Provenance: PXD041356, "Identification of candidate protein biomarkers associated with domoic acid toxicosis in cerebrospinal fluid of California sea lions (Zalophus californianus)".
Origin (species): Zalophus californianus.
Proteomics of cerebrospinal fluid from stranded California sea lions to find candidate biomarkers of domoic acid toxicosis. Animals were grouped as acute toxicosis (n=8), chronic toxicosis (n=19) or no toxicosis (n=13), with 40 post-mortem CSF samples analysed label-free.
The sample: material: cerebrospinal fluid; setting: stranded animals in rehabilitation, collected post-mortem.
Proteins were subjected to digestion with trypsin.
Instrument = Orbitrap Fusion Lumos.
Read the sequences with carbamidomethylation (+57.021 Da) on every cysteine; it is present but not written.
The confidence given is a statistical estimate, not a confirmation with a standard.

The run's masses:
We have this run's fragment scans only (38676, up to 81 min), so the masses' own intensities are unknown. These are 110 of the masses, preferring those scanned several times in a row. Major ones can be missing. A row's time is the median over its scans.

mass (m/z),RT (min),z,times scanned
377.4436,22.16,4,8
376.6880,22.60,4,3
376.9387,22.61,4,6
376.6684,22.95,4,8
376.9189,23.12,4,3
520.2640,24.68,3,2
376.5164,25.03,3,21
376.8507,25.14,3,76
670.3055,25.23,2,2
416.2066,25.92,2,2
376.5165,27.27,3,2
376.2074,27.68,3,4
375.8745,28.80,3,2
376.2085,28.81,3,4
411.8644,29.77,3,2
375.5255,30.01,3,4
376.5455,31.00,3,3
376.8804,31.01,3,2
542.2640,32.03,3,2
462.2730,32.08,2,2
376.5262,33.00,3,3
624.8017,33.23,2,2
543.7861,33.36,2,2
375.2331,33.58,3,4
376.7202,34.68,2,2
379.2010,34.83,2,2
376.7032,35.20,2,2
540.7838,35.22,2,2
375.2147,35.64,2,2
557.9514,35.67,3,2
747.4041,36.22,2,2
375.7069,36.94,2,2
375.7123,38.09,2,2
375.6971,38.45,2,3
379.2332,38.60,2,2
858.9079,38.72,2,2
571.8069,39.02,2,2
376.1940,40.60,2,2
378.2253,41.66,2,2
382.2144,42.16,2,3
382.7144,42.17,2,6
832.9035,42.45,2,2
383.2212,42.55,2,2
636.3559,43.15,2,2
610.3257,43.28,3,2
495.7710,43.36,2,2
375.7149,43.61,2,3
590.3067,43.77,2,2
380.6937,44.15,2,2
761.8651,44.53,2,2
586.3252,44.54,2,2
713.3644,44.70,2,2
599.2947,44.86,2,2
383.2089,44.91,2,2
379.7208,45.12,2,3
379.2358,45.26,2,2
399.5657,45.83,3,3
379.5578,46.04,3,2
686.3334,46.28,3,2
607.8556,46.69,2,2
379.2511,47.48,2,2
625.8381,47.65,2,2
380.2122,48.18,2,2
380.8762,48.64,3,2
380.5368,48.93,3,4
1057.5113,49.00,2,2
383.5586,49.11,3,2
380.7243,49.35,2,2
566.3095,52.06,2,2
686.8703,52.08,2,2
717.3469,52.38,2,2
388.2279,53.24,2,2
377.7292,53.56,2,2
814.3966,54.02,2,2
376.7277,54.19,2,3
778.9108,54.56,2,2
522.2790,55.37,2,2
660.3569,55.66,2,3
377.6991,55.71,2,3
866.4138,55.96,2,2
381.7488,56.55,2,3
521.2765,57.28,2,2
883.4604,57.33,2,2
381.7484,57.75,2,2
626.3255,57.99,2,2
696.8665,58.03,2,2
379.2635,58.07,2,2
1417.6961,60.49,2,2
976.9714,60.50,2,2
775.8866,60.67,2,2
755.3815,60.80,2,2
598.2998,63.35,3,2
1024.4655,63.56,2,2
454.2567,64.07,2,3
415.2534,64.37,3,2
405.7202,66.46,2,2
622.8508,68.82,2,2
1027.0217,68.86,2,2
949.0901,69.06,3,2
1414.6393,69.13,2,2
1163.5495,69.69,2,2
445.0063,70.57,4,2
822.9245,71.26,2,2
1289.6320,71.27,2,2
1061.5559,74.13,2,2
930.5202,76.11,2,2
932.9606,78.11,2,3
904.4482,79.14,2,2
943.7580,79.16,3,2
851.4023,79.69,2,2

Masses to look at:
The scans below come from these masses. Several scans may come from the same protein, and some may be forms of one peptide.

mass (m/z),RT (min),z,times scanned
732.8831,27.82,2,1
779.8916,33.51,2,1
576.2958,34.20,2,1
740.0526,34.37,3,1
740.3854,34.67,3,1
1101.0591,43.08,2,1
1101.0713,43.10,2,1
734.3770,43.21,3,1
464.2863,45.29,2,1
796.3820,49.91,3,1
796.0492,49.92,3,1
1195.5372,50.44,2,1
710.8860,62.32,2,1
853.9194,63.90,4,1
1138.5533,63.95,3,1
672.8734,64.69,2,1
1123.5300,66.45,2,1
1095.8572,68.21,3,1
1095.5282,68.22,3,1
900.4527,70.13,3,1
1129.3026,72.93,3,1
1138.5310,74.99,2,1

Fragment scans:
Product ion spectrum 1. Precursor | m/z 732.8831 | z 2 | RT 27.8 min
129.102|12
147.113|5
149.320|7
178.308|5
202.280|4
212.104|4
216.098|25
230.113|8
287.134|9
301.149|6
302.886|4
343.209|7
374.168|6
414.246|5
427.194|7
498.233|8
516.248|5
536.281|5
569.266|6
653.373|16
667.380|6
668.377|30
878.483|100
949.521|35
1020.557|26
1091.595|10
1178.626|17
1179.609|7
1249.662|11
Explained peaks: 343.209 (y3 +PAR), 414.246 (y4 +A), 653.373 (y7 +PAA), 878.483 (y9 +PQ), 949.521 (y10 +A), 1020.557 (y11 +A), 1091.595 (y12 +A), 1178.626 (y13 +S), 1249.662 (y14 +A), 216.098 (b2 +SQ), 287.134 (b3 +A), 374.168 (b4 +S), 427.194 (b5-H2O), 498.233 (b6-H2O), 569.266 (b7-H2O), 212.104 (internal-ASA-H2O), 230.113 (internal-ASA), 301.149 (internal-ASAA), 536.281 (internal-PQPAAA)
Suggested sequence: SQASAAAPQPAAAPAR (prob. 99%)
Protein: Rabphilin-3A (RPH3A, A0A6J2BG67)

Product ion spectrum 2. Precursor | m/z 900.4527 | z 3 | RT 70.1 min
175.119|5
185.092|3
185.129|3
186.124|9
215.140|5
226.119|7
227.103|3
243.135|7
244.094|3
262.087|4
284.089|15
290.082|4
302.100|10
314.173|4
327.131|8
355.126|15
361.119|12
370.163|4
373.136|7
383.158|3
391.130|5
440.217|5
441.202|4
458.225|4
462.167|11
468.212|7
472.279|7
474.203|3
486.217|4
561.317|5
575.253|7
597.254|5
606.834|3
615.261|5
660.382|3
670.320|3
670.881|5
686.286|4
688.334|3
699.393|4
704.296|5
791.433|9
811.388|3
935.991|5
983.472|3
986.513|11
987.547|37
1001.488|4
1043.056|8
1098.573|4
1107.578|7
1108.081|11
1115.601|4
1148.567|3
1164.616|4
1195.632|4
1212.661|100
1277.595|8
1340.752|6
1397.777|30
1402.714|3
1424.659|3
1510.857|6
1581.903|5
Explained peaks: 175.119 (y1 +R), 561.317 (y4 +TWV), 660.382 (y5 +V), 791.433 (y6 +M), 987.547 (y8 +PV), 1115.601 (y9 +Q), 1212.661 (y10 +P), 606.834 (y10 2+), 1340.752 (y11 +K), 670.881 (y11 2+), 1397.777 (y12 +G), 699.393 (y12 2+), 1510.857 (y13 +I), 1581.903 (y14 +A), 935.991 (y16 2+ +CE), 986.513 (y17 2+ +T), 1043.056 (y18 2+ +L), 1107.578 (y19 2+ +E), 302.100 (b3 +EGD), 373.136 (b4 +A), 486.217 (b5 +L), 615.261 (b6 +E), 1098.573 (y9-NH3), 1195.632 (y10-NH3), 284.089 (b3-H2O), 355.126 (b4-H2O), 468.212 (b5-H2O), 597.254 (b6-H2O), 811.388 (b8-H2O), 458.225 (a5), 185.129 (internal-AL), 186.124 (internal-GK), 215.140 (internal-LT), 226.119 (internal-PQ), 244.094 (internal-GDA), 262.087 (internal-TC), 290.082 (internal-CE), 361.119 (internal-CEA), 391.130 (internal-TCE), 462.167 (internal-TCEA), 474.203 (internal-CEAI), 1108.081 (y19 2+ isotope)
Suggested sequence: EGDALELTCEAIGKPQPVMVTWVR (prob. 90%)
Protein: Cell adhesion molecule 1 (CADM1, A0A6J2BXJ0)
Probable second peptide in the scan: ELAEEKETAFEFLSSA (2+, m/z 900.93): 243.135 (b2), 314.173 (b3), 1001.488 (b9), 1277.595 (b11), 1424.659 (b12)

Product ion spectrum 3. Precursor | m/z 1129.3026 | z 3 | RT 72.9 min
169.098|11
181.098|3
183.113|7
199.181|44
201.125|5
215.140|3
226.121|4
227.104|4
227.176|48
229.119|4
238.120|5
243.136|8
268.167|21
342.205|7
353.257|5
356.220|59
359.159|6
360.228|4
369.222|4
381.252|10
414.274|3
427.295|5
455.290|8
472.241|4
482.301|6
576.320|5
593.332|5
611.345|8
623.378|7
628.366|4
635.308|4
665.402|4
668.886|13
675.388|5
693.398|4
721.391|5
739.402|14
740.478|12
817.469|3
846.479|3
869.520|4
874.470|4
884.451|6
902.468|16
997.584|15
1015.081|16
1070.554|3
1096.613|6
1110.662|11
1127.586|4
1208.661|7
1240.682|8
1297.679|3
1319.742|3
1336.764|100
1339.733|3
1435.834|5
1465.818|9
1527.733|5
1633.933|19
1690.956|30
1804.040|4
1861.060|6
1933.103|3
Explained peaks: 414.274 (y4), 740.478 (y7 +GLR), 869.520 (y8 +E), 997.584 (y10 +GA), 1110.662 (y11 +L), 1336.764 (y13 +PE), 668.886 (y13 2+), 1435.834 (y14 +V), 1633.933 (y16 +PT), 817.469 (y16 2+), 1690.956 (y17 +G), 1804.040 (y18 +L), 1861.060 (y19 +G), 1015.081 (y21 2+ +PA), 1096.613 (y22 2+ +Y), 1465.818 (y29 2+), 227.176 (b2 +LL), 356.220 (b3 +E), 455.290 (b4 +V), 623.378 (b6 +PA), 201.125 (y2-NH3), 1319.742 (y13-NH3), 199.181 (a2), 427.295 (a4), 169.098 (internal-PA), 215.140 (internal-LT), 226.121 (internal-PAG), 227.104 (internal-PE), 229.119 (internal-EV), 243.136 (internal-LE), 268.167 (internal-VPA), 342.205 (internal-LEV), 359.159 (internal-TEQ), 381.252 (internal-PAVL), 472.241 (internal-LTEQ), 482.301 (internal-PAVLT), 611.345 (internal-PAVLTE)
Suggested sequence: LLEVPAVLTEQYPAGLGPTVPELGAEGLRPVAK with an M+1 precursor (prob. 99%)
Protein: Isochorismatase domain-containing protein 2 isoform X1 (ISOC2, A0A6P9F6B4)

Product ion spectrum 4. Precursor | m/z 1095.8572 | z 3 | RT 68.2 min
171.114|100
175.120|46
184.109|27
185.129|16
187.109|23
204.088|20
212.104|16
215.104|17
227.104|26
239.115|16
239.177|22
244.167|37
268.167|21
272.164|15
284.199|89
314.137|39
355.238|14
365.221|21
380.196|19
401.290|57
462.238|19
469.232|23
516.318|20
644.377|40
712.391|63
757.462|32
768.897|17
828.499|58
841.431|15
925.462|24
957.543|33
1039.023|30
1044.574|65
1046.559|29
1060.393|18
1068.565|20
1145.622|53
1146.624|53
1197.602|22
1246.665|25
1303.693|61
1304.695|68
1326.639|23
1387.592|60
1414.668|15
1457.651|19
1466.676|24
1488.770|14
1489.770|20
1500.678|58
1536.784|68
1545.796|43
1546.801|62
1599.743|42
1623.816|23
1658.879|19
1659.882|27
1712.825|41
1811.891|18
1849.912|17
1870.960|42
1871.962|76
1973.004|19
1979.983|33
Explained peaks: 175.120 (y1 +R), 401.290 (y3 +II), 516.318 (y4 +D), 644.377 (y5 +Q), 757.462 (y6 +I), 828.499 (y7 +A), 957.543 (y8 +E), 1044.574 (y9 +S), 1145.622 (y10 +T), 1246.665 (y11 +T), 1303.693 (y12 +G), 1488.770 (y14 +GQ), 1545.796 (y15 +G), 1658.879 (y16 +I), 1870.960 (y18 +PD), 171.114 (b2 +AV), 284.199 (b3 +L), 355.238 (b4 +A), 272.164 (internal-LAS), 314.137 (internal-TPD), 1146.624 (y10 isotope), 1304.695 (y12 isotope), 1489.770 (y14 isotope), 1546.801 (y15 isotope), 1659.882 (y16 isotope), 1871.962 (y18 isotope)
Suggested sequence: AVLASMDNENMHTPDIGGQGTTSEAIQDIIR with an M+1 precursor (prob. 55%); AVLASMDNEN[Deamidated]MHTPDIGGQGTTSEAIQDIIR (prob. 15%); AVLASMDN[Deamidated]ENMHTPDIGGQGTTSEAIQDIIR (prob. 15%)
Protein: Isocitrate dehydrogenase [NAD] subunit, mitochondrial (IDH3G, A0A6J2E9D6)

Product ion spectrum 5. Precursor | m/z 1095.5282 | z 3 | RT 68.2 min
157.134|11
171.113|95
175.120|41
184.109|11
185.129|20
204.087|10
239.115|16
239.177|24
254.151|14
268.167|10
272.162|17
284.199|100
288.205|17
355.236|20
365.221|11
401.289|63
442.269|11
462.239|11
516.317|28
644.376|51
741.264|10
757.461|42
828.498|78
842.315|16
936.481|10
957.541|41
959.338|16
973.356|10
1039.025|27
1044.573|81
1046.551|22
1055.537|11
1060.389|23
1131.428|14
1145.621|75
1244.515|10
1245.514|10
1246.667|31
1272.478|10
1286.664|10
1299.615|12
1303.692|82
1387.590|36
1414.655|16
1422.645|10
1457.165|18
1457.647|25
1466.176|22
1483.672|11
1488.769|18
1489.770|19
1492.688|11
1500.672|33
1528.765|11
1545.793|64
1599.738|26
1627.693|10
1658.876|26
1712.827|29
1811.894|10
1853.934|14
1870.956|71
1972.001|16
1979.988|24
Explained peaks: 175.120 (y1 +R), 288.205 (y2 +I), 401.289 (y3 +I), 516.317 (y4 +D), 644.376 (y5 +Q), 757.461 (y6 +I), 828.498 (y7 +A), 957.541 (y8 +E), 1044.573 (y9 +S), 1145.621 (y10 +T), 1246.667 (y11 +T), 1303.692 (y12 +G), 1488.769 (y14 +GQ), 1545.793 (y15 +G), 1658.876 (y16 +I), 1870.956 (y18 +PD), 1972.001 (y19 +T), 171.113 (b2 +AV), 284.199 (b3 +L), 355.236 (b4 +A), 442.269 (b5 +S), 1286.664 (y12-NH3), 1528.765 (y15-NH3), 1853.934 (y18-NH3), 1457.165 (y27-NH3 2+), 1492.688 (y28-NH3 2+), 157.134 (internal-LA-CO), 185.129 (internal-LA), 239.115 (internal-HT), 254.151 (internal-LAS-H2O), 272.162 (internal-LAS), 1489.770 (y14 isotope)
Suggested sequence: AVLASMDNENMHTPDIGGQGTTSEAIQDIIR (prob. 99%)
Protein: Isocitrate dehydrogenase [NAD] subunit, mitochondrial (IDH3G, A0A6J2E9D6)

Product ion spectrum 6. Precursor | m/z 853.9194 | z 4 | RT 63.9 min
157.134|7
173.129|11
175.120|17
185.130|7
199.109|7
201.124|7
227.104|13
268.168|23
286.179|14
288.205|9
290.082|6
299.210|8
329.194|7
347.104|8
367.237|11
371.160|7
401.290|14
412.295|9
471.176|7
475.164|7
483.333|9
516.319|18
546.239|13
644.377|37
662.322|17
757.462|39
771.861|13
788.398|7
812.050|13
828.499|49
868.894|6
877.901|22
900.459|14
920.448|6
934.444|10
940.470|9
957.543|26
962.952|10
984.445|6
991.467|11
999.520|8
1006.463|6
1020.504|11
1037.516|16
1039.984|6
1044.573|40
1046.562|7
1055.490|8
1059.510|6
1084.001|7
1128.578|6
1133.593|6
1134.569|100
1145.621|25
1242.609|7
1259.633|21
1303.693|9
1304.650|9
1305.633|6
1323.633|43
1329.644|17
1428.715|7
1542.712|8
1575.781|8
Against scan 5, the neutral mass is about 128.09 Da heavier. Recurring here: scan 5's y4, y5, y6, y7, y8, y9, y10 and y12. Shifted by that mass: scan 5's b3 to 412.295 (b4 here), b4 to 483.333 (b5 here).
Explained peaks: 175.120 (y1 +R), 288.205 (y2 +I), 401.290 (y3 +I), 516.319 (y4 +D), 644.377 (y5 +Q), 757.462 (y6 +I), 828.499 (y7 +A), 957.543 (y8 +E), 1044.573 (y9 +S), 1145.621 (y10 +T), 1303.693 (y12 +GT), 299.210 (b3 +KAV), 412.295 (b4 +L), 483.333 (b5 +A), 1542.712 (b14), 771.861 (b14 2+), 877.901 (b16 2+ +PD), 934.444 (b17 2+ +I), 962.952 (b18 2+ +G), 991.467 (b19 2+ +G), 1055.490 (b20 2+ +Q), 1084.001 (b21 2+ +G), 868.894 (b16-H2O 2+), 157.134 (internal-LA-CO), 185.130 (internal-LA), 199.109 (internal-TP)
Suggested sequence: KAVLASMDNENMHTPDIGGQGTTSEAIQDIIR (prob. 99%)
Protein: Isocitrate dehydrogenase [NAD] subunit, mitochondrial (IDH3G, A0A6J2E9D6)

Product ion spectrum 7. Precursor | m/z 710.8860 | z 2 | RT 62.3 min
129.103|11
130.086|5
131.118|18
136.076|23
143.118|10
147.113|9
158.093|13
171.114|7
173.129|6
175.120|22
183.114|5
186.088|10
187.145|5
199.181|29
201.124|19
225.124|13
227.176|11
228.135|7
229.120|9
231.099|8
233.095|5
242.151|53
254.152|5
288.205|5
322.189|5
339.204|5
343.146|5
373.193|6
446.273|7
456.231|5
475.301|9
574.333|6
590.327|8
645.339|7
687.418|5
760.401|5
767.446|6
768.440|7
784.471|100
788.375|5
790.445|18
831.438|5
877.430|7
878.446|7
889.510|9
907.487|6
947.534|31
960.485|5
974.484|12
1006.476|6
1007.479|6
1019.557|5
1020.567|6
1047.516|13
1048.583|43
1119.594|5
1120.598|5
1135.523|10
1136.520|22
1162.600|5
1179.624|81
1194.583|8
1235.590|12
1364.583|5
Explained peaks: 175.120 (y1 +R), 446.273 (y4 +GLT), 574.333 (y5 +Q), 687.418 (y6 +L), 784.471 (y7 +P), 947.534 (y8 +Y), 1048.583 (y9 +T), 1179.624 (y10 +M), 242.151 (b2 +IQ), 373.193 (b3 +M), 158.093 (y1-NH3), 767.446 (y7-NH3), 1162.600 (y10-NH3), 645.339 (y11-H2O 2+), 225.124 (b2-NH3), 456.231 (b4-H2O), 143.118 (internal-GL-CO), 171.114 (internal-GL), 186.088 (internal-QG), 233.095 (internal-MT), 339.204 (internal-PLQ), 136.076 (imm Y)
Suggested sequence: IQMTYPLQGLTR (prob. 99%)
Protein: Cell adhesion molecule 1 (CADM1, A0A6J2BXJ0)

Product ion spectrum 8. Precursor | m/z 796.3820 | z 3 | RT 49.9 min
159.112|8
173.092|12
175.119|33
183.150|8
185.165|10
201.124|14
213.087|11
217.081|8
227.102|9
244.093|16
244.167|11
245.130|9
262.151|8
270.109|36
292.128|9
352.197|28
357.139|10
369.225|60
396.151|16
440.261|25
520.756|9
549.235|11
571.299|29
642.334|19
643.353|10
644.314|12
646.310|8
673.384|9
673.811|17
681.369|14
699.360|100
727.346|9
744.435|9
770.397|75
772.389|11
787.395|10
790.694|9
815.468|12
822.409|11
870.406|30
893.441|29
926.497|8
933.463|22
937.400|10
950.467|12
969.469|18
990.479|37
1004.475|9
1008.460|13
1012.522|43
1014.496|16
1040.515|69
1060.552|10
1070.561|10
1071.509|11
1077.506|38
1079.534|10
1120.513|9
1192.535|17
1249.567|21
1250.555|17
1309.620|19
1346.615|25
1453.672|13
Explained peaks: 175.119 (y1 +R), 369.225 (y3 +PP), 440.261 (y4 +A), 571.299 (y5 +M), 642.334 (y6 +A), 699.360 (y7 +G), 770.397 (y8 +A), 933.463 (y9 +Y), 990.479 (y10 +G), 1077.506 (y11 +S), 1192.535 (y12 +D), 1249.567 (y13 +G), 1346.615 (y14 +P), 673.811 (y14 2+), 1071.509 (y21 2+), 245.130 (b2 +FP), 644.314 (b5 +DQR), 870.406 (b7 +PE), 969.469 (b8 +V), 1040.515 (b9 +A), 520.756 (b9 2+), 1309.620 (b12 +PGD), 1453.672 (b14 +SG), 727.346 (b14 2+), 352.197 (y3-NH3), 646.310 (b12-H2O 2+), 1012.522 (a9), 213.087 (internal-PD), 227.102 (internal-PE), 244.093 (internal-DQ), 270.109 (internal-PGD), 292.128 (internal-GYA), 357.139 (internal-PGDS)
Suggested sequence: FPDQRPEVAPGDSGYAGAMAPPR with an M+1 precursor (prob. 99%)
Protein: Rabphilin-3A (RPH3A, A0A6J2BG67)

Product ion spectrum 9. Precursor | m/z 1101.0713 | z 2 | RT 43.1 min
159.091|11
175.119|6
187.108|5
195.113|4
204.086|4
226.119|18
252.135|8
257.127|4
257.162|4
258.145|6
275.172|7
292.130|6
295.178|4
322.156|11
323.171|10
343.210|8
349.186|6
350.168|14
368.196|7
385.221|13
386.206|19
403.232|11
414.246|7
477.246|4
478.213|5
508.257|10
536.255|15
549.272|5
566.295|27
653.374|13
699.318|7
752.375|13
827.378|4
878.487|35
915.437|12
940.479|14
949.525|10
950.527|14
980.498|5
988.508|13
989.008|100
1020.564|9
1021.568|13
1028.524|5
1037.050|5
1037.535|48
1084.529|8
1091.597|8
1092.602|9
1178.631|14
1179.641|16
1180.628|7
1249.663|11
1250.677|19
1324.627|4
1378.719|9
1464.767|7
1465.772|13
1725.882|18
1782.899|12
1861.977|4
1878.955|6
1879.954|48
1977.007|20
Relative to scan 1, this peptide measures about 736.38 Da heavier. The peaks in common include that scan's y4, y7, y9, y10, y11, y12, y13 and y14.
Explained peaks: 175.119 (y1 +R), 343.210 (y3 +PA), 414.246 (y4 +A), 653.374 (y7 +PAA), 878.487 (y9 +PQ), 949.525 (y10 +A), 1020.564 (y11 +A), 1091.597 (y12 +A), 1178.631 (y13 +S), 1249.663 (y14 +A), 1464.767 (y16 +SQ), 1878.955 (y20), 988.508 (y21 2+ +P), 226.119 (b3 +AGP), 323.171 (b4 +P), 477.246 (b6 +PG), 1028.524 (y22-NH3 2+), 295.178 (a4), 252.135 (internal-GPP), 349.186 (internal-GPPP), 368.196 (internal-AAPQ), 1092.602 (y12 isotope), 1179.641 (y13 isotope)
Suggested sequence: AGPPPGPYSQASAAAPQPAAAPAR (prob. 90%)
Protein: Rabphilin-3A (RPH3A, A0A6J2BG67)

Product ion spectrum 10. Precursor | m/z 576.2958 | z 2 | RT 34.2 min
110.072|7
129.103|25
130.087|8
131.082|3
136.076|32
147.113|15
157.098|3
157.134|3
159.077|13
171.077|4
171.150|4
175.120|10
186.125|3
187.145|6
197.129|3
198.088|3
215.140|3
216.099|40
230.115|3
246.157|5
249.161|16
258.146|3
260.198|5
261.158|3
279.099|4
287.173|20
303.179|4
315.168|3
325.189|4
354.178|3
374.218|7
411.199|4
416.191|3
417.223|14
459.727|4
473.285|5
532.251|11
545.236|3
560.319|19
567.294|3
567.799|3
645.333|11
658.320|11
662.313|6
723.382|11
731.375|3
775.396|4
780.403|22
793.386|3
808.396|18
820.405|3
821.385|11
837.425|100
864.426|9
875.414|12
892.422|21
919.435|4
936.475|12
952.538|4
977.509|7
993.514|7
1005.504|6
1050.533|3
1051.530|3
Explained peaks: 175.120 (y1 +R), 246.157 (y2 +A), 303.179 (y3 +G), 374.218 (y4 +A), 473.285 (y5 +V), 560.319 (y6 +S), 723.382 (y7 +Y), 780.403 (y8 +G), 837.425 (y9 +G), 993.514 (y11 +GV), 1050.533 (y12 +G), 159.077 (b2 +TG), 216.099 (b3 +G), 315.168 (b4 +V), 820.405 (y9-NH3), 198.088 (b3-H2O), 354.178 (b5-H2O), 411.199 (b6-H2O), 131.082 (a2), 287.173 (a4), 567.294 (parent-H2O 2+), 129.103 (internal-GV-CO), 157.098 (internal-GV), 258.146 (internal-SVA), 136.076 (imm Y), 567.799 (parent-H2O 2+ isotope), 1051.530 (y12 isotope)
Suggested sequence: TGGVGGYSVAGAR (prob. 99%)
Protein: Rabphilin-3A (RPH3A, A0A6J2BG67)

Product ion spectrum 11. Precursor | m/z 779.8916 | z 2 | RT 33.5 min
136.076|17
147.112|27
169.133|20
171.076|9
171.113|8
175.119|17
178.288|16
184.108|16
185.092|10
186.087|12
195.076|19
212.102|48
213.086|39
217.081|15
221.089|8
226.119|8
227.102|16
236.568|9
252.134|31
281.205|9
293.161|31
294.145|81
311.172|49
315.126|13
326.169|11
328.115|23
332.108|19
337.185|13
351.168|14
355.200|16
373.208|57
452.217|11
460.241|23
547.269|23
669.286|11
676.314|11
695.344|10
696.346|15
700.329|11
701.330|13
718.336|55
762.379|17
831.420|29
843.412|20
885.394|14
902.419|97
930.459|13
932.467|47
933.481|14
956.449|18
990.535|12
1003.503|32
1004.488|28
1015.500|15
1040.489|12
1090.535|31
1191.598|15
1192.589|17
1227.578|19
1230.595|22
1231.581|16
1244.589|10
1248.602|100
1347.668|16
Explained peaks: 147.112 (y1 +K), 373.208 (y3 +PE), 460.241 (y4 +S), 547.269 (y5 +S), 718.336 (y7 +GN), 831.420 (y8 +L), 932.467 (y9 +T), 1003.503 (y10 +A), 1090.535 (y11 +S), 1248.602 (y13 +GT), 1347.668 (y14 +V), 212.102 (b2 +NP), 311.172 (b3 +V), 355.200 (y3-H2O), 700.329 (y7-H2O), 1230.595 (y13-H2O), 1231.581 (y13-NH3), 195.076 (b2-NH3), 293.161 (b3-H2O), 294.145 (b3-NH3), 351.168 (b4-NH3), 452.217 (b5-NH3), 184.108 (a2), 171.113 (internal-LG), 185.092 (internal-SP), 227.102 (internal-PE)
Suggested sequence: NPVGTSATLGNSSPEK (prob. 99%)
Protein: Thymocyte nuclear protein 1 (THYN1, A0A6J2BTN3)

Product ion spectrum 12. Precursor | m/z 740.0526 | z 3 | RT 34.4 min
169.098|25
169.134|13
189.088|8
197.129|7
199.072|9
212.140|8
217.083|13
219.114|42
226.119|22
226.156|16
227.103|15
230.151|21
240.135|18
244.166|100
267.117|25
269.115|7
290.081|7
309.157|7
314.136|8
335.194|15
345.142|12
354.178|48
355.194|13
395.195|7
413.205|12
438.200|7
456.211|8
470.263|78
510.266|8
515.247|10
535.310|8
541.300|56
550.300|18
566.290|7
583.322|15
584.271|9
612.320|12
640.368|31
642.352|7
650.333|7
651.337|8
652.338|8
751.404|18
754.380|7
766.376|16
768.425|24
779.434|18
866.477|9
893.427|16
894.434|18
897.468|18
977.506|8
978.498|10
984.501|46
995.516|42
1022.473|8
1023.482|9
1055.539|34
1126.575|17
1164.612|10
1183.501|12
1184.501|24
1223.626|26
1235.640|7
Explained peaks: 244.166 (y2 +PK), 470.263 (y4 +PE), 541.300 (y5 +A), 640.368 (y6 +V), 768.425 (y7 +Q), 897.468 (y8 +E), 984.501 (y9 +S), 1055.539 (y10 +A), 1126.575 (y11 +A), 1223.626 (y12 +P), 612.320 (y12 2+), 230.151 (b2 +TK), 583.322 (b5 +PQQ), 866.477 (b8 +PVS), 995.516 (b9 +E), 226.156 (y2-H2O), 355.194 (y3-H2O), 751.404 (y7-NH3), 212.140 (b2-H2O), 566.290 (b5-NH3), 977.506 (b9-H2O), 978.498 (b9-NH3), 652.338 (b13-H2O 2+), 169.098 (internal-PA), 169.134 (internal-PV-CO), 189.088 (internal-SE-CO), 197.129 (internal-PV), 199.072 (internal-SE-H2O), 217.083 (internal-SE), 226.119 (internal-PQ), 227.103 (internal-EP), 240.135 (internal-PAA), 314.136 (internal-SEP), 345.142 (internal-SEQ), 354.178 (internal-PQQ), 395.195 (internal-APEP), 413.205 (internal-PVSE), 456.211 (internal-PAASE), 550.300 (internal-PQQPV), 584.271 (internal-PAASEQ)
Suggested sequence: TKPQQPVSEPAASEQVAPEPK (prob. 99%)
Protein: Rabphilin-3A (RPH3A, A0A6J2BG67)

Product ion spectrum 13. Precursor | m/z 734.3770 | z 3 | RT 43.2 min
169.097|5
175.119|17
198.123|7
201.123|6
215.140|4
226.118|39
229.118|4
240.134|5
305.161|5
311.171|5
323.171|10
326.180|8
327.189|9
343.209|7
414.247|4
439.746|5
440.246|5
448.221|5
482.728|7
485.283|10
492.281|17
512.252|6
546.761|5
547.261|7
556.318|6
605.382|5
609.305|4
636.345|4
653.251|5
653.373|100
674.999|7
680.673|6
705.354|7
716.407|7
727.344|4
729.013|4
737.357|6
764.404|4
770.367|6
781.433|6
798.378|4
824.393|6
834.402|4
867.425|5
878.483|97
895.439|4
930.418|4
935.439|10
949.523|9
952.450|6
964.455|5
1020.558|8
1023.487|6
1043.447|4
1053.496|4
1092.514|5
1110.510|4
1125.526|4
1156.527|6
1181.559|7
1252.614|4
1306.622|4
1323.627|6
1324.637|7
The same neutral mass as scan 9, in a different charge state and at about the same time. The peaks in common include scan 9's b4, y1, y3, y4, y7, y9, y10 and y11.
Explained peaks: 175.119 (y1 +R), 343.209 (y3 +PA), 414.247 (y4 +A), 485.283 (y5 +A), 556.318 (y6 +A), 653.373 (y7 +P), 327.189 (y7 2+), 781.433 (y8 +Q), 878.483 (y9 +P), 439.746 (y9 2+), 949.523 (y10 +A), 1020.558 (y11 +A), 226.118 (b3 +AGP), 323.171 (b4 +P), 737.357 (b8), 824.393 (b9 +S), 952.450 (b10 +Q), 1023.487 (b11 +A), 1181.559 (b13 +SA), 1323.627 (b15 +AA), 326.180 (y3-NH3), 636.345 (y7-NH3), 764.404 (y8-NH3), 305.161 (b4-H2O), 1092.514 (b12-H2O), 198.123 (a3), 169.097 (internal-AP), 240.134 (internal-AAP), 311.171 (internal-AAAP), 512.252 (internal-PPGPY), 609.305 (internal-PPPGPY), 440.246 (y9 2+ isotope), 1324.637 (b15 isotope)
Suggested sequence: AGPPPGPYSQASAAAPQPAAAPAR (prob. 99%)
Protein: Rabphilin-3A (RPH3A, A0A6J2BG67)
Probable second peptide in the scan: VEGTDGHEAFLLTEGSEEKR (3+, m/z 735.35): 229.118 (b2), 705.354 (y6), 935.439 (y8), 1043.447 (b10), 1156.527 (b11)

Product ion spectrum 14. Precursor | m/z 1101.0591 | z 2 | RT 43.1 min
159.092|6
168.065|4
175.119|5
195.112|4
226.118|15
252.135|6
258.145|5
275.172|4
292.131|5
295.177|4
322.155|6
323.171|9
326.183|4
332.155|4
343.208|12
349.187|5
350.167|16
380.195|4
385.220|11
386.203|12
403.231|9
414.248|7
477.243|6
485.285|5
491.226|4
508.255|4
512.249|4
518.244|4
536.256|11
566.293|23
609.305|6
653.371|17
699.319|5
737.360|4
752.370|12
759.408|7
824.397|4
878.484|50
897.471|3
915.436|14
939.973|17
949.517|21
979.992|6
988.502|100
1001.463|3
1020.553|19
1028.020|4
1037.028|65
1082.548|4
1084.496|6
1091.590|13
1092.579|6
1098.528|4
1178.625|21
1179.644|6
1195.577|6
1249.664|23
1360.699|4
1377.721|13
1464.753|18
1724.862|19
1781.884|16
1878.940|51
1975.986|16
The same neutral mass as scan 13, in a different charge state and at about the same time. Shared peaks include scan 13's y1, y3, y4, y5, y7, y9, y10 and y11.
Explained peaks: 175.119 (y1 +R), 343.208 (y3 +PA), 414.248 (y4 +A), 485.285 (y5 +A), 653.371 (y7 +PA), 878.484 (y9 +PQ), 949.517 (y10 +A), 1020.553 (y11 +A), 1091.590 (y12 +A), 1178.625 (y13 +S), 1249.664 (y14 +A), 1377.721 (y15 +Q), 1464.753 (y16 +S), 1724.862 (y18 +PY), 1781.884 (y19 +G), 1878.940 (y20 +P), 939.973 (y20 2+), 1975.986 (y21 +P), 988.502 (y21 2+), 1037.028 (y22 2+ +P), 226.118 (b3 +AGP), 323.171 (b4 +P), 477.243 (b6 +PG), 737.360 (b8 +PY), 824.397 (b9 +S), 326.183 (y3-NH3), 1360.699 (y15-NH3), 979.992 (y21-NH3 2+), 1028.020 (y22-H2O 2+), 295.177 (a4), 195.112 (internal-PP), 252.135 (internal-GPP), 349.187 (internal-GPPP), 512.249 (internal-PPGPY), 609.305 (internal-PPPGPY)
Suggested sequence: AGPPPGPYSQASAAAPQPAAAPAR (prob. 99%)
Protein: Rabphilin-3A (RPH3A, A0A6J2BG67)

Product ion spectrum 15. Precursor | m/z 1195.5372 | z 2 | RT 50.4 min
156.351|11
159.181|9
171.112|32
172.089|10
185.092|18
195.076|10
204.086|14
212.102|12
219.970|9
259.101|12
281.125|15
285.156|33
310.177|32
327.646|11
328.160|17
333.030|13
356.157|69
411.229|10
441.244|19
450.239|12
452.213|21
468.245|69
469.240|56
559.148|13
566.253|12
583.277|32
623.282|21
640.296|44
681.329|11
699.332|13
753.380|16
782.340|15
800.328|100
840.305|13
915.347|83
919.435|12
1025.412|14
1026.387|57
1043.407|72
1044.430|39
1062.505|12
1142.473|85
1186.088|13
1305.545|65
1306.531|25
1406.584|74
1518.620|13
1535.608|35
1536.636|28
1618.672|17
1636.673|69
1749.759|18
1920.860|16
Explained peaks: none
Suggested sequence: unassigned

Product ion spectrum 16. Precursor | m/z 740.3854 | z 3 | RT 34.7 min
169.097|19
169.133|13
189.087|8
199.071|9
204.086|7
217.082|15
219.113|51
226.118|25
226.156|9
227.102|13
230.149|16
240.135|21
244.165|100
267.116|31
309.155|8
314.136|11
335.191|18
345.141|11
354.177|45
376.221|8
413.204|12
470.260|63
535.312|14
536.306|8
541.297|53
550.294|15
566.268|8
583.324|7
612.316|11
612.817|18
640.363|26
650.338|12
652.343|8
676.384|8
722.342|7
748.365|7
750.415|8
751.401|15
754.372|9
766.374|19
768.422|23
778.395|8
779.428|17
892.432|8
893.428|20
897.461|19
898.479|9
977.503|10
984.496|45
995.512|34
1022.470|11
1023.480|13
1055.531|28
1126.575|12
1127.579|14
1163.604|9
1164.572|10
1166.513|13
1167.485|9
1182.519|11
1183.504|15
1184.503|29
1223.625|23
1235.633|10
Explained peaks: 244.165 (y2 +PK), 470.260 (y4 +PE), 541.297 (y5 +A), 640.363 (y6 +V), 768.422 (y7 +Q), 897.461 (y8 +E), 984.496 (y9 +S), 1055.531 (y10 +A), 1126.575 (y11 +A), 1223.625 (y12 +P), 612.316 (y12 2+), 230.149 (b2 +TK), 583.324 (b5 +PQQ), 995.512 (b9), 1163.604 (b11 +PA), 226.156 (y2-H2O), 750.415 (y7-H2O), 751.401 (y7-NH3), 977.503 (b9-H2O), 169.097 (internal-PA), 189.087 (internal-SE-CO), 199.071 (internal-SE-H2O), 217.082 (internal-SE), 226.118 (internal-PQ), 227.102 (internal-EP), 240.135 (internal-PAA), 314.136 (internal-SEP), 345.141 (internal-SEQ), 354.177 (internal-PQQ), 413.204 (internal-PVSE), 550.294 (internal-PQQPV), 612.817 (y12 2+ isotope), 1127.579 (y11 isotope)
Suggested sequence: TKPQQPVSEPAASEQVAPEPK with an M+1 precursor (prob. 99%)
Protein: Rabphilin-3A (RPH3A, A0A6J2BG67)

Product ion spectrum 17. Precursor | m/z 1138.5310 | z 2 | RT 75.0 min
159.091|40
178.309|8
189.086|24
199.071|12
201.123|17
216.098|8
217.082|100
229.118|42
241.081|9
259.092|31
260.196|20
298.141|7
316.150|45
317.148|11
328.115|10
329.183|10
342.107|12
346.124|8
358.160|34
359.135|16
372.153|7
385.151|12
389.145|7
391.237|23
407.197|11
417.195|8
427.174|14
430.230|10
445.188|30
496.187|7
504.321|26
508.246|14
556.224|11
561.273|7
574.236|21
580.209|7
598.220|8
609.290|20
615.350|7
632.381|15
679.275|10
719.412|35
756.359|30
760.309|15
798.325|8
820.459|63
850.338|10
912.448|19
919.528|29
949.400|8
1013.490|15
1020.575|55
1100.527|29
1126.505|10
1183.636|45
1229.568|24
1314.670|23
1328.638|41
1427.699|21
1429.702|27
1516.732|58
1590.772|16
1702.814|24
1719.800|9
Explained peaks: 260.196 (y2 +LK), 391.237 (y3 +M), 504.321 (y4 +L), 632.381 (y5 +Q), 719.412 (y6 +S), 820.459 (y7 +T), 919.528 (y8 +V), 1020.575 (y9 +T), 1183.636 (y10 +Y), 1314.670 (y11 +M), 1429.702 (y12 +D), 1516.732 (y13 +S), 1702.814 (y14 +W), 217.082 (b2 +SE), 316.150 (b3 +V), 445.188 (b4 +E), 574.236 (b5 +E), 760.309 (b6 +W), 615.350 (y5-NH3), 199.071 (b2-H2O), 298.141 (b3-H2O), 556.224 (b5-H2O), 189.086 (a2), 417.195 (a4), 201.123 (internal-TV), 216.098 (internal-SQ), 229.118 (internal-EV), 241.081 (internal-EE-H2O), 259.092 (internal-EE), 317.148 (internal-TSQ), 329.183 (internal-SQL), 358.160 (internal-EVE), 389.145 (internal-WSD), 430.230 (internal-TSQL), 159.091 (imm W)
Suggested sequence: SEVEEWSDMYTVTSQLMLK (prob. 99%)
Protein: Cell adhesion molecule 1 (CADM1, A0A6J2BXJ0)

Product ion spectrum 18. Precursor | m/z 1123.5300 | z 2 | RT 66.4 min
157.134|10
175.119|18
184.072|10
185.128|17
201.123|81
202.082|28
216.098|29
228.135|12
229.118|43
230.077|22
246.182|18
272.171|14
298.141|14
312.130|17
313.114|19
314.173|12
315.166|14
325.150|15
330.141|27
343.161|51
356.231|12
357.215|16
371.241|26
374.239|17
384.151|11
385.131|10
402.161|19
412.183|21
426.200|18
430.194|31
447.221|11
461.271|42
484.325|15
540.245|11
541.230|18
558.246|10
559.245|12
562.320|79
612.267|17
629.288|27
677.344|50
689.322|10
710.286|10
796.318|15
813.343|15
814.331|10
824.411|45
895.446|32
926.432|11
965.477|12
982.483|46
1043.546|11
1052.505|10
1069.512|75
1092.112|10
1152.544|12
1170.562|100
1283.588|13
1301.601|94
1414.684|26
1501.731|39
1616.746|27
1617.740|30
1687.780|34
Explained peaks: none
Suggested sequence: not identified
Part of the spectrum fits: DLNSQADSLMTSSAFDTSQVK (2+, m/z 1123.02): 229.118 (b2), 246.182 (y2), 343.161 (b3), 374.239 (y3), 430.194 (b4), 461.271 (y4), 562.320 (y5), 629.288 (b6), 677.344 (y6), 824.411 (y7), 895.446 (y8), 982.483 (y9), 1069.512 (y10), 1170.562 (y11), 1301.601 (y12), 1414.684 (y13), 1616.746 (y15), 1687.780 (y16)

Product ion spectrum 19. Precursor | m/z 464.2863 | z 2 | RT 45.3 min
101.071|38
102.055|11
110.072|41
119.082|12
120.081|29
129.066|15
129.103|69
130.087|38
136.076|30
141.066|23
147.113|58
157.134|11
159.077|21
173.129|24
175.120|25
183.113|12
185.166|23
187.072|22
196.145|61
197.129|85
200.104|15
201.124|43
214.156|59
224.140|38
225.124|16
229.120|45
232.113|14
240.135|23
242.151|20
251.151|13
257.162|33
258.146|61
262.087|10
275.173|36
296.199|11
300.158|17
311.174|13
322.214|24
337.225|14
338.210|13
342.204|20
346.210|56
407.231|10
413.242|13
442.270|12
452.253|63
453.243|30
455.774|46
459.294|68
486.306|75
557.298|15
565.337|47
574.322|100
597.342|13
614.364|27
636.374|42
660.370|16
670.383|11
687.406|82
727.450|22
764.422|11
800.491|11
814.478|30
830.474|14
Explained peaks: 175.120 (y1 +R), 486.306 (y4 +PLT), 614.364 (y5 +Q), 727.450 (y6 +I), 814.478 (y7 +S), 201.124 (b2 +LS), 442.270 (b4 +IQ), 597.342 (y5-NH3), 183.113 (b2-H2O), 296.199 (b3-H2O), 173.129 (a2), 455.774 (parent-NH3 2+), 101.071 (imm Q)
Suggested sequence: LSIQPLTR (prob. 99%)
Protein: Thymocyte nuclear protein 1 (THYN1, A0A6J2BTN3)
Probable second peptide in the scan: QLLDLAQK (2+, m/z 464.78): 147.113 (y1), 242.151 (b2), 275.173 (y2), 346.210 (y3), 459.294 (y4), 574.322 (y5), 687.406 (y6), 800.491 (y7)

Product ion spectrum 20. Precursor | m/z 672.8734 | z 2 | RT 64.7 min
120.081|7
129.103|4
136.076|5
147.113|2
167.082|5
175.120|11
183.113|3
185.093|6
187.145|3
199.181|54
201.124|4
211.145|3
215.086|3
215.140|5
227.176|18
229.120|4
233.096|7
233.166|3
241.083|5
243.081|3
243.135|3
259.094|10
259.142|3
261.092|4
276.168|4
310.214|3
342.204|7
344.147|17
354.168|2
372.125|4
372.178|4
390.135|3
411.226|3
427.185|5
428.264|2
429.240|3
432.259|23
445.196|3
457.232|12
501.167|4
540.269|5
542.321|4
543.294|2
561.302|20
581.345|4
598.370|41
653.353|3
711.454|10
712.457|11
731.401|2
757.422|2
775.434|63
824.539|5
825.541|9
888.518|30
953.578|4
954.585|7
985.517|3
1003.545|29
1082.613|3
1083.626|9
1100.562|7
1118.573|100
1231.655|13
Explained peaks: 175.120 (y1 +R), 276.168 (y2 +T), 432.259 (y4 +GV), 561.302 (y5 +E), 775.434 (y7 +TL), 888.518 (y8 +L), 1003.545 (y9 +D), 1118.573 (y10 +D), 1231.655 (y11 +L), 227.176 (b2 +LL), 342.204 (b3 +D), 457.232 (b4 +D), 259.142 (y2-NH3), 543.294 (y5-H2O), 757.422 (y7-H2O), 1100.562 (y10-H2O), 653.353 (b6-H2O), 199.181 (a2), 429.240 (a4), 183.113 (internal-VT-H2O), 187.145 (internal-LT-CO), 201.124 (internal-VT), 215.140 (internal-LT), 229.120 (internal-LD), 243.135 (internal-LE), 344.147 (internal-LDD), 445.196 (internal-DDLT)
Suggested sequence: LLDDLTLEGVTR (prob. 99%)
Protein: NAD-dependent protein deacetylase sirtuin-2 (SIRT2, A0A6P9F4F6)
Probable second peptide in the scan: EMEELIPLVNR (2+, m/z 671.86): 261.092 (b2), 390.135 (b3), 598.370 (y5), 711.454 (y6), 824.539 (y7), 953.578 (y8)

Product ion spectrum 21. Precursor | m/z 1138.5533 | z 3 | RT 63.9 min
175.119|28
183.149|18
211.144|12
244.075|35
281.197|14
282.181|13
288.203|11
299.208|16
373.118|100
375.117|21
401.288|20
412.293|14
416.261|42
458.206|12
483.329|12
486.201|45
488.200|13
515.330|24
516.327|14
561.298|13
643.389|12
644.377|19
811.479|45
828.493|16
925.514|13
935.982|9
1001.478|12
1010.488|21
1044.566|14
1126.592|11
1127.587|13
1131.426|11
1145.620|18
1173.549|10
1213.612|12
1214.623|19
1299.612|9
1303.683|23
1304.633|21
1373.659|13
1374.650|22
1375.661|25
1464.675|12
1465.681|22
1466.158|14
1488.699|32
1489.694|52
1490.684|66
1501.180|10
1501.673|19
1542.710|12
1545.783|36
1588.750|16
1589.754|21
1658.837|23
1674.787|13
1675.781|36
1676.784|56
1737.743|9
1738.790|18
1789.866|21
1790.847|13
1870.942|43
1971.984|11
Explained peaks: 175.119 (y1 +R), 288.203 (y2 +I), 401.288 (y3 +I), 644.377 (y5 +QD), 828.493 (y7 +AI), 1044.566 (y9 +SE), 1145.620 (y10 +T), 1303.683 (y12 +GT), 1545.783 (y15 +GGQ), 1870.942 (y18 +PDI), 935.982 (y18 2+), 1971.984 (y19 +T), 1299.612 (y24 2+), 1466.158 (y27 2+ +SMD), 1501.673 (y28 2+ +A), 299.208 (b3 +KAV), 412.293 (b4 +L), 483.329 (b5 +A), 811.479 (y7-NH3), 281.197 (b3-H2O), 282.181 (b3-NH3), 1737.743 (b16-H2O)
Suggested sequence: KAVLASMDNEN[Deamidated]MHTPDIGGQGTTSEAIQDIIR (prob. 30%); KAVLASMDN[Deamidated]ENMHTPDIGGQGTTSEAIQDIIR (prob. 25%); KAVLASMDNENMHTPDIGGQGTTSEAIQDIIR with an M+1 precursor (prob. 20%); another sequence or form (prob. 25%)
Protein: Isocitrate dehydrogenase [NAD] subunit, mitochondrial (IDH3G, A0A6J2E9D6), if the peptide is right

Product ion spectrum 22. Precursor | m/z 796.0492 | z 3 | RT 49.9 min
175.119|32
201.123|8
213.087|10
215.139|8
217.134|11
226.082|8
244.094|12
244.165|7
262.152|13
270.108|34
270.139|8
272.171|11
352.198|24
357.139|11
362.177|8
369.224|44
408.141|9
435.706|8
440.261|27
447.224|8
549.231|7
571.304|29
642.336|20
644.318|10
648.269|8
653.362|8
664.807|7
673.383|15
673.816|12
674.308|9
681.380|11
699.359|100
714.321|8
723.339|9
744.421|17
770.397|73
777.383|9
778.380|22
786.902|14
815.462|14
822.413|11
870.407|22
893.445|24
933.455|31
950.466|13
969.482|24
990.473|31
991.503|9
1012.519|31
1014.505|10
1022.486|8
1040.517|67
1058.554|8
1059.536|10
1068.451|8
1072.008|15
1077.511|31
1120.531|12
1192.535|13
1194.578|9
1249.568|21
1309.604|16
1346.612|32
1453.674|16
Explained peaks: 175.119 (y1 +R), 272.171 (y2 +P), 369.224 (y3 +P), 440.261 (y4 +A), 571.304 (y5 +M), 642.336 (y6 +A), 699.359 (y7 +G), 770.397 (y8 +A), 933.455 (y9 +Y), 990.473 (y10 +G), 1077.511 (y11 +S), 1192.535 (y12 +D), 1249.568 (y13 +G), 1346.612 (y14 +P), 673.816 (y14 2+), 644.318 (b5), 870.407 (b7 +PE), 435.706 (b7 2+), 969.482 (b8 +V), 1040.517 (b9 +A), 1194.578 (b11 +PG), 1309.604 (b12 +D), 1453.674 (b14 +SG), 352.198 (y3-NH3), 664.807 (y14-H2O 2+), 362.177 (b6-H2O 2+), 1022.486 (b9-H2O), 1120.531 (b10-NH3), 217.134 (a2), 1012.519 (a9), 213.087 (internal-PD), 244.094 (internal-DQ), 270.108 (internal-PGD), 357.139 (internal-PGDS), 723.339 (internal-PDQRPE)
Suggested sequence: FPDQRPEVAPGDSGYAGAMAPPR (prob. 99%)
Protein: Rabphilin-3A (RPH3A, A0A6J2BG67)

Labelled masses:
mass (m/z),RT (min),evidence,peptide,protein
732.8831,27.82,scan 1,SQASAAAPQPAAAPAR,RPH3A
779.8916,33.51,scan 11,NPVGTSATLGNSSPEK,THYN1
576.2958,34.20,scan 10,TGGVGGYSVAGAR,RPH3A
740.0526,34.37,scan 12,TKPQQPVSEPAASEQVAPEPK,RPH3A
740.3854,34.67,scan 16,TKPQQPVSEPAASEQVAPEPK with an M+1 precursor,RPH3A
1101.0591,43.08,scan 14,AGPPPGPYSQASAAAPQPAAAPAR,RPH3A
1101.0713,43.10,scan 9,AGPPPGPYSQASAAAPQPAAAPAR,RPH3A
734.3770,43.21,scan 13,AGPPPGPYSQASAAAPQPAAAPAR,RPH3A
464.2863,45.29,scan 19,LSIQPLTR,THYN1
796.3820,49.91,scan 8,FPDQRPEVAPGDSGYAGAMAPPR with an M+1 precursor,RPH3A
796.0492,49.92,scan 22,FPDQRPEVAPGDSGYAGAMAPPR,RPH3A
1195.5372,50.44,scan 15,unlabelled,-
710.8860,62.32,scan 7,IQMTYPLQGLTR,CADM1
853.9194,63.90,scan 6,KAVLASMDNENMHTPDIGGQGTTSEAIQDIIR,IDH3G
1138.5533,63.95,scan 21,KAVLASMDNEN[Deamidated]MHTPDIGGQGTTSEAIQDIIR (only a guess),"IDH3G, if the peptide is right"
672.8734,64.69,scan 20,LLDDLTLEGVTR,SIRT2
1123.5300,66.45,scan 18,unlabelled,-
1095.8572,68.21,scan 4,AVLASMDNENMHTPDIGGQGTTSEAIQDIIR with an M+1 precursor (modification uncertain),IDH3G
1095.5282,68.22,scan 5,AVLASMDNENMHTPDIGGQGTTSEAIQDIIR,IDH3G
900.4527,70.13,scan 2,EGDALELTCEAIGKPQPVMVTWVR,CADM1
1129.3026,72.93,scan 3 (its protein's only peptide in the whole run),LLEVPAVLTEQYPAGLGPTVPELGAEGLRPVAK with an M+1 precursor,ISOC2 (rests on one peptide)
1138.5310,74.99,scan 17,SEVEEWSDMYTVTSQLMLK,CADM1

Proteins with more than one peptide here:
- Scans 1, 8, 9, 10, 12, 13, 14, 16 and 22: 5 peptides of Rabphilin-3A (RPH3A, A0A6J2BG67). These scans cover residues 229-249, 366-388, 392-404 and 408-431 of its 755 residues.
- Scans 2, 7 and 17: 3 peptides of Cell adhesion molecule 1 (CADM1, A0A6J2BXJ0). These scans cover residues 194-212 and 251-286 of its 477 residues.
- Scans 4, 5 and 6: 2 peptides of Isocitrate dehydrogenase [NAD] subunit, mitochondrial (IDH3G, A0A6J2E9D6). These scans cover residues 349-380 of its 392 residues. Scan 21 may belong here too.
- Scans 11 and 19: 2 peptides of Thymocyte nuclear protein 1 (THYN1, A0A6J2BTN3). These scans cover residues 31-46 and 227-234 of its 249 residues.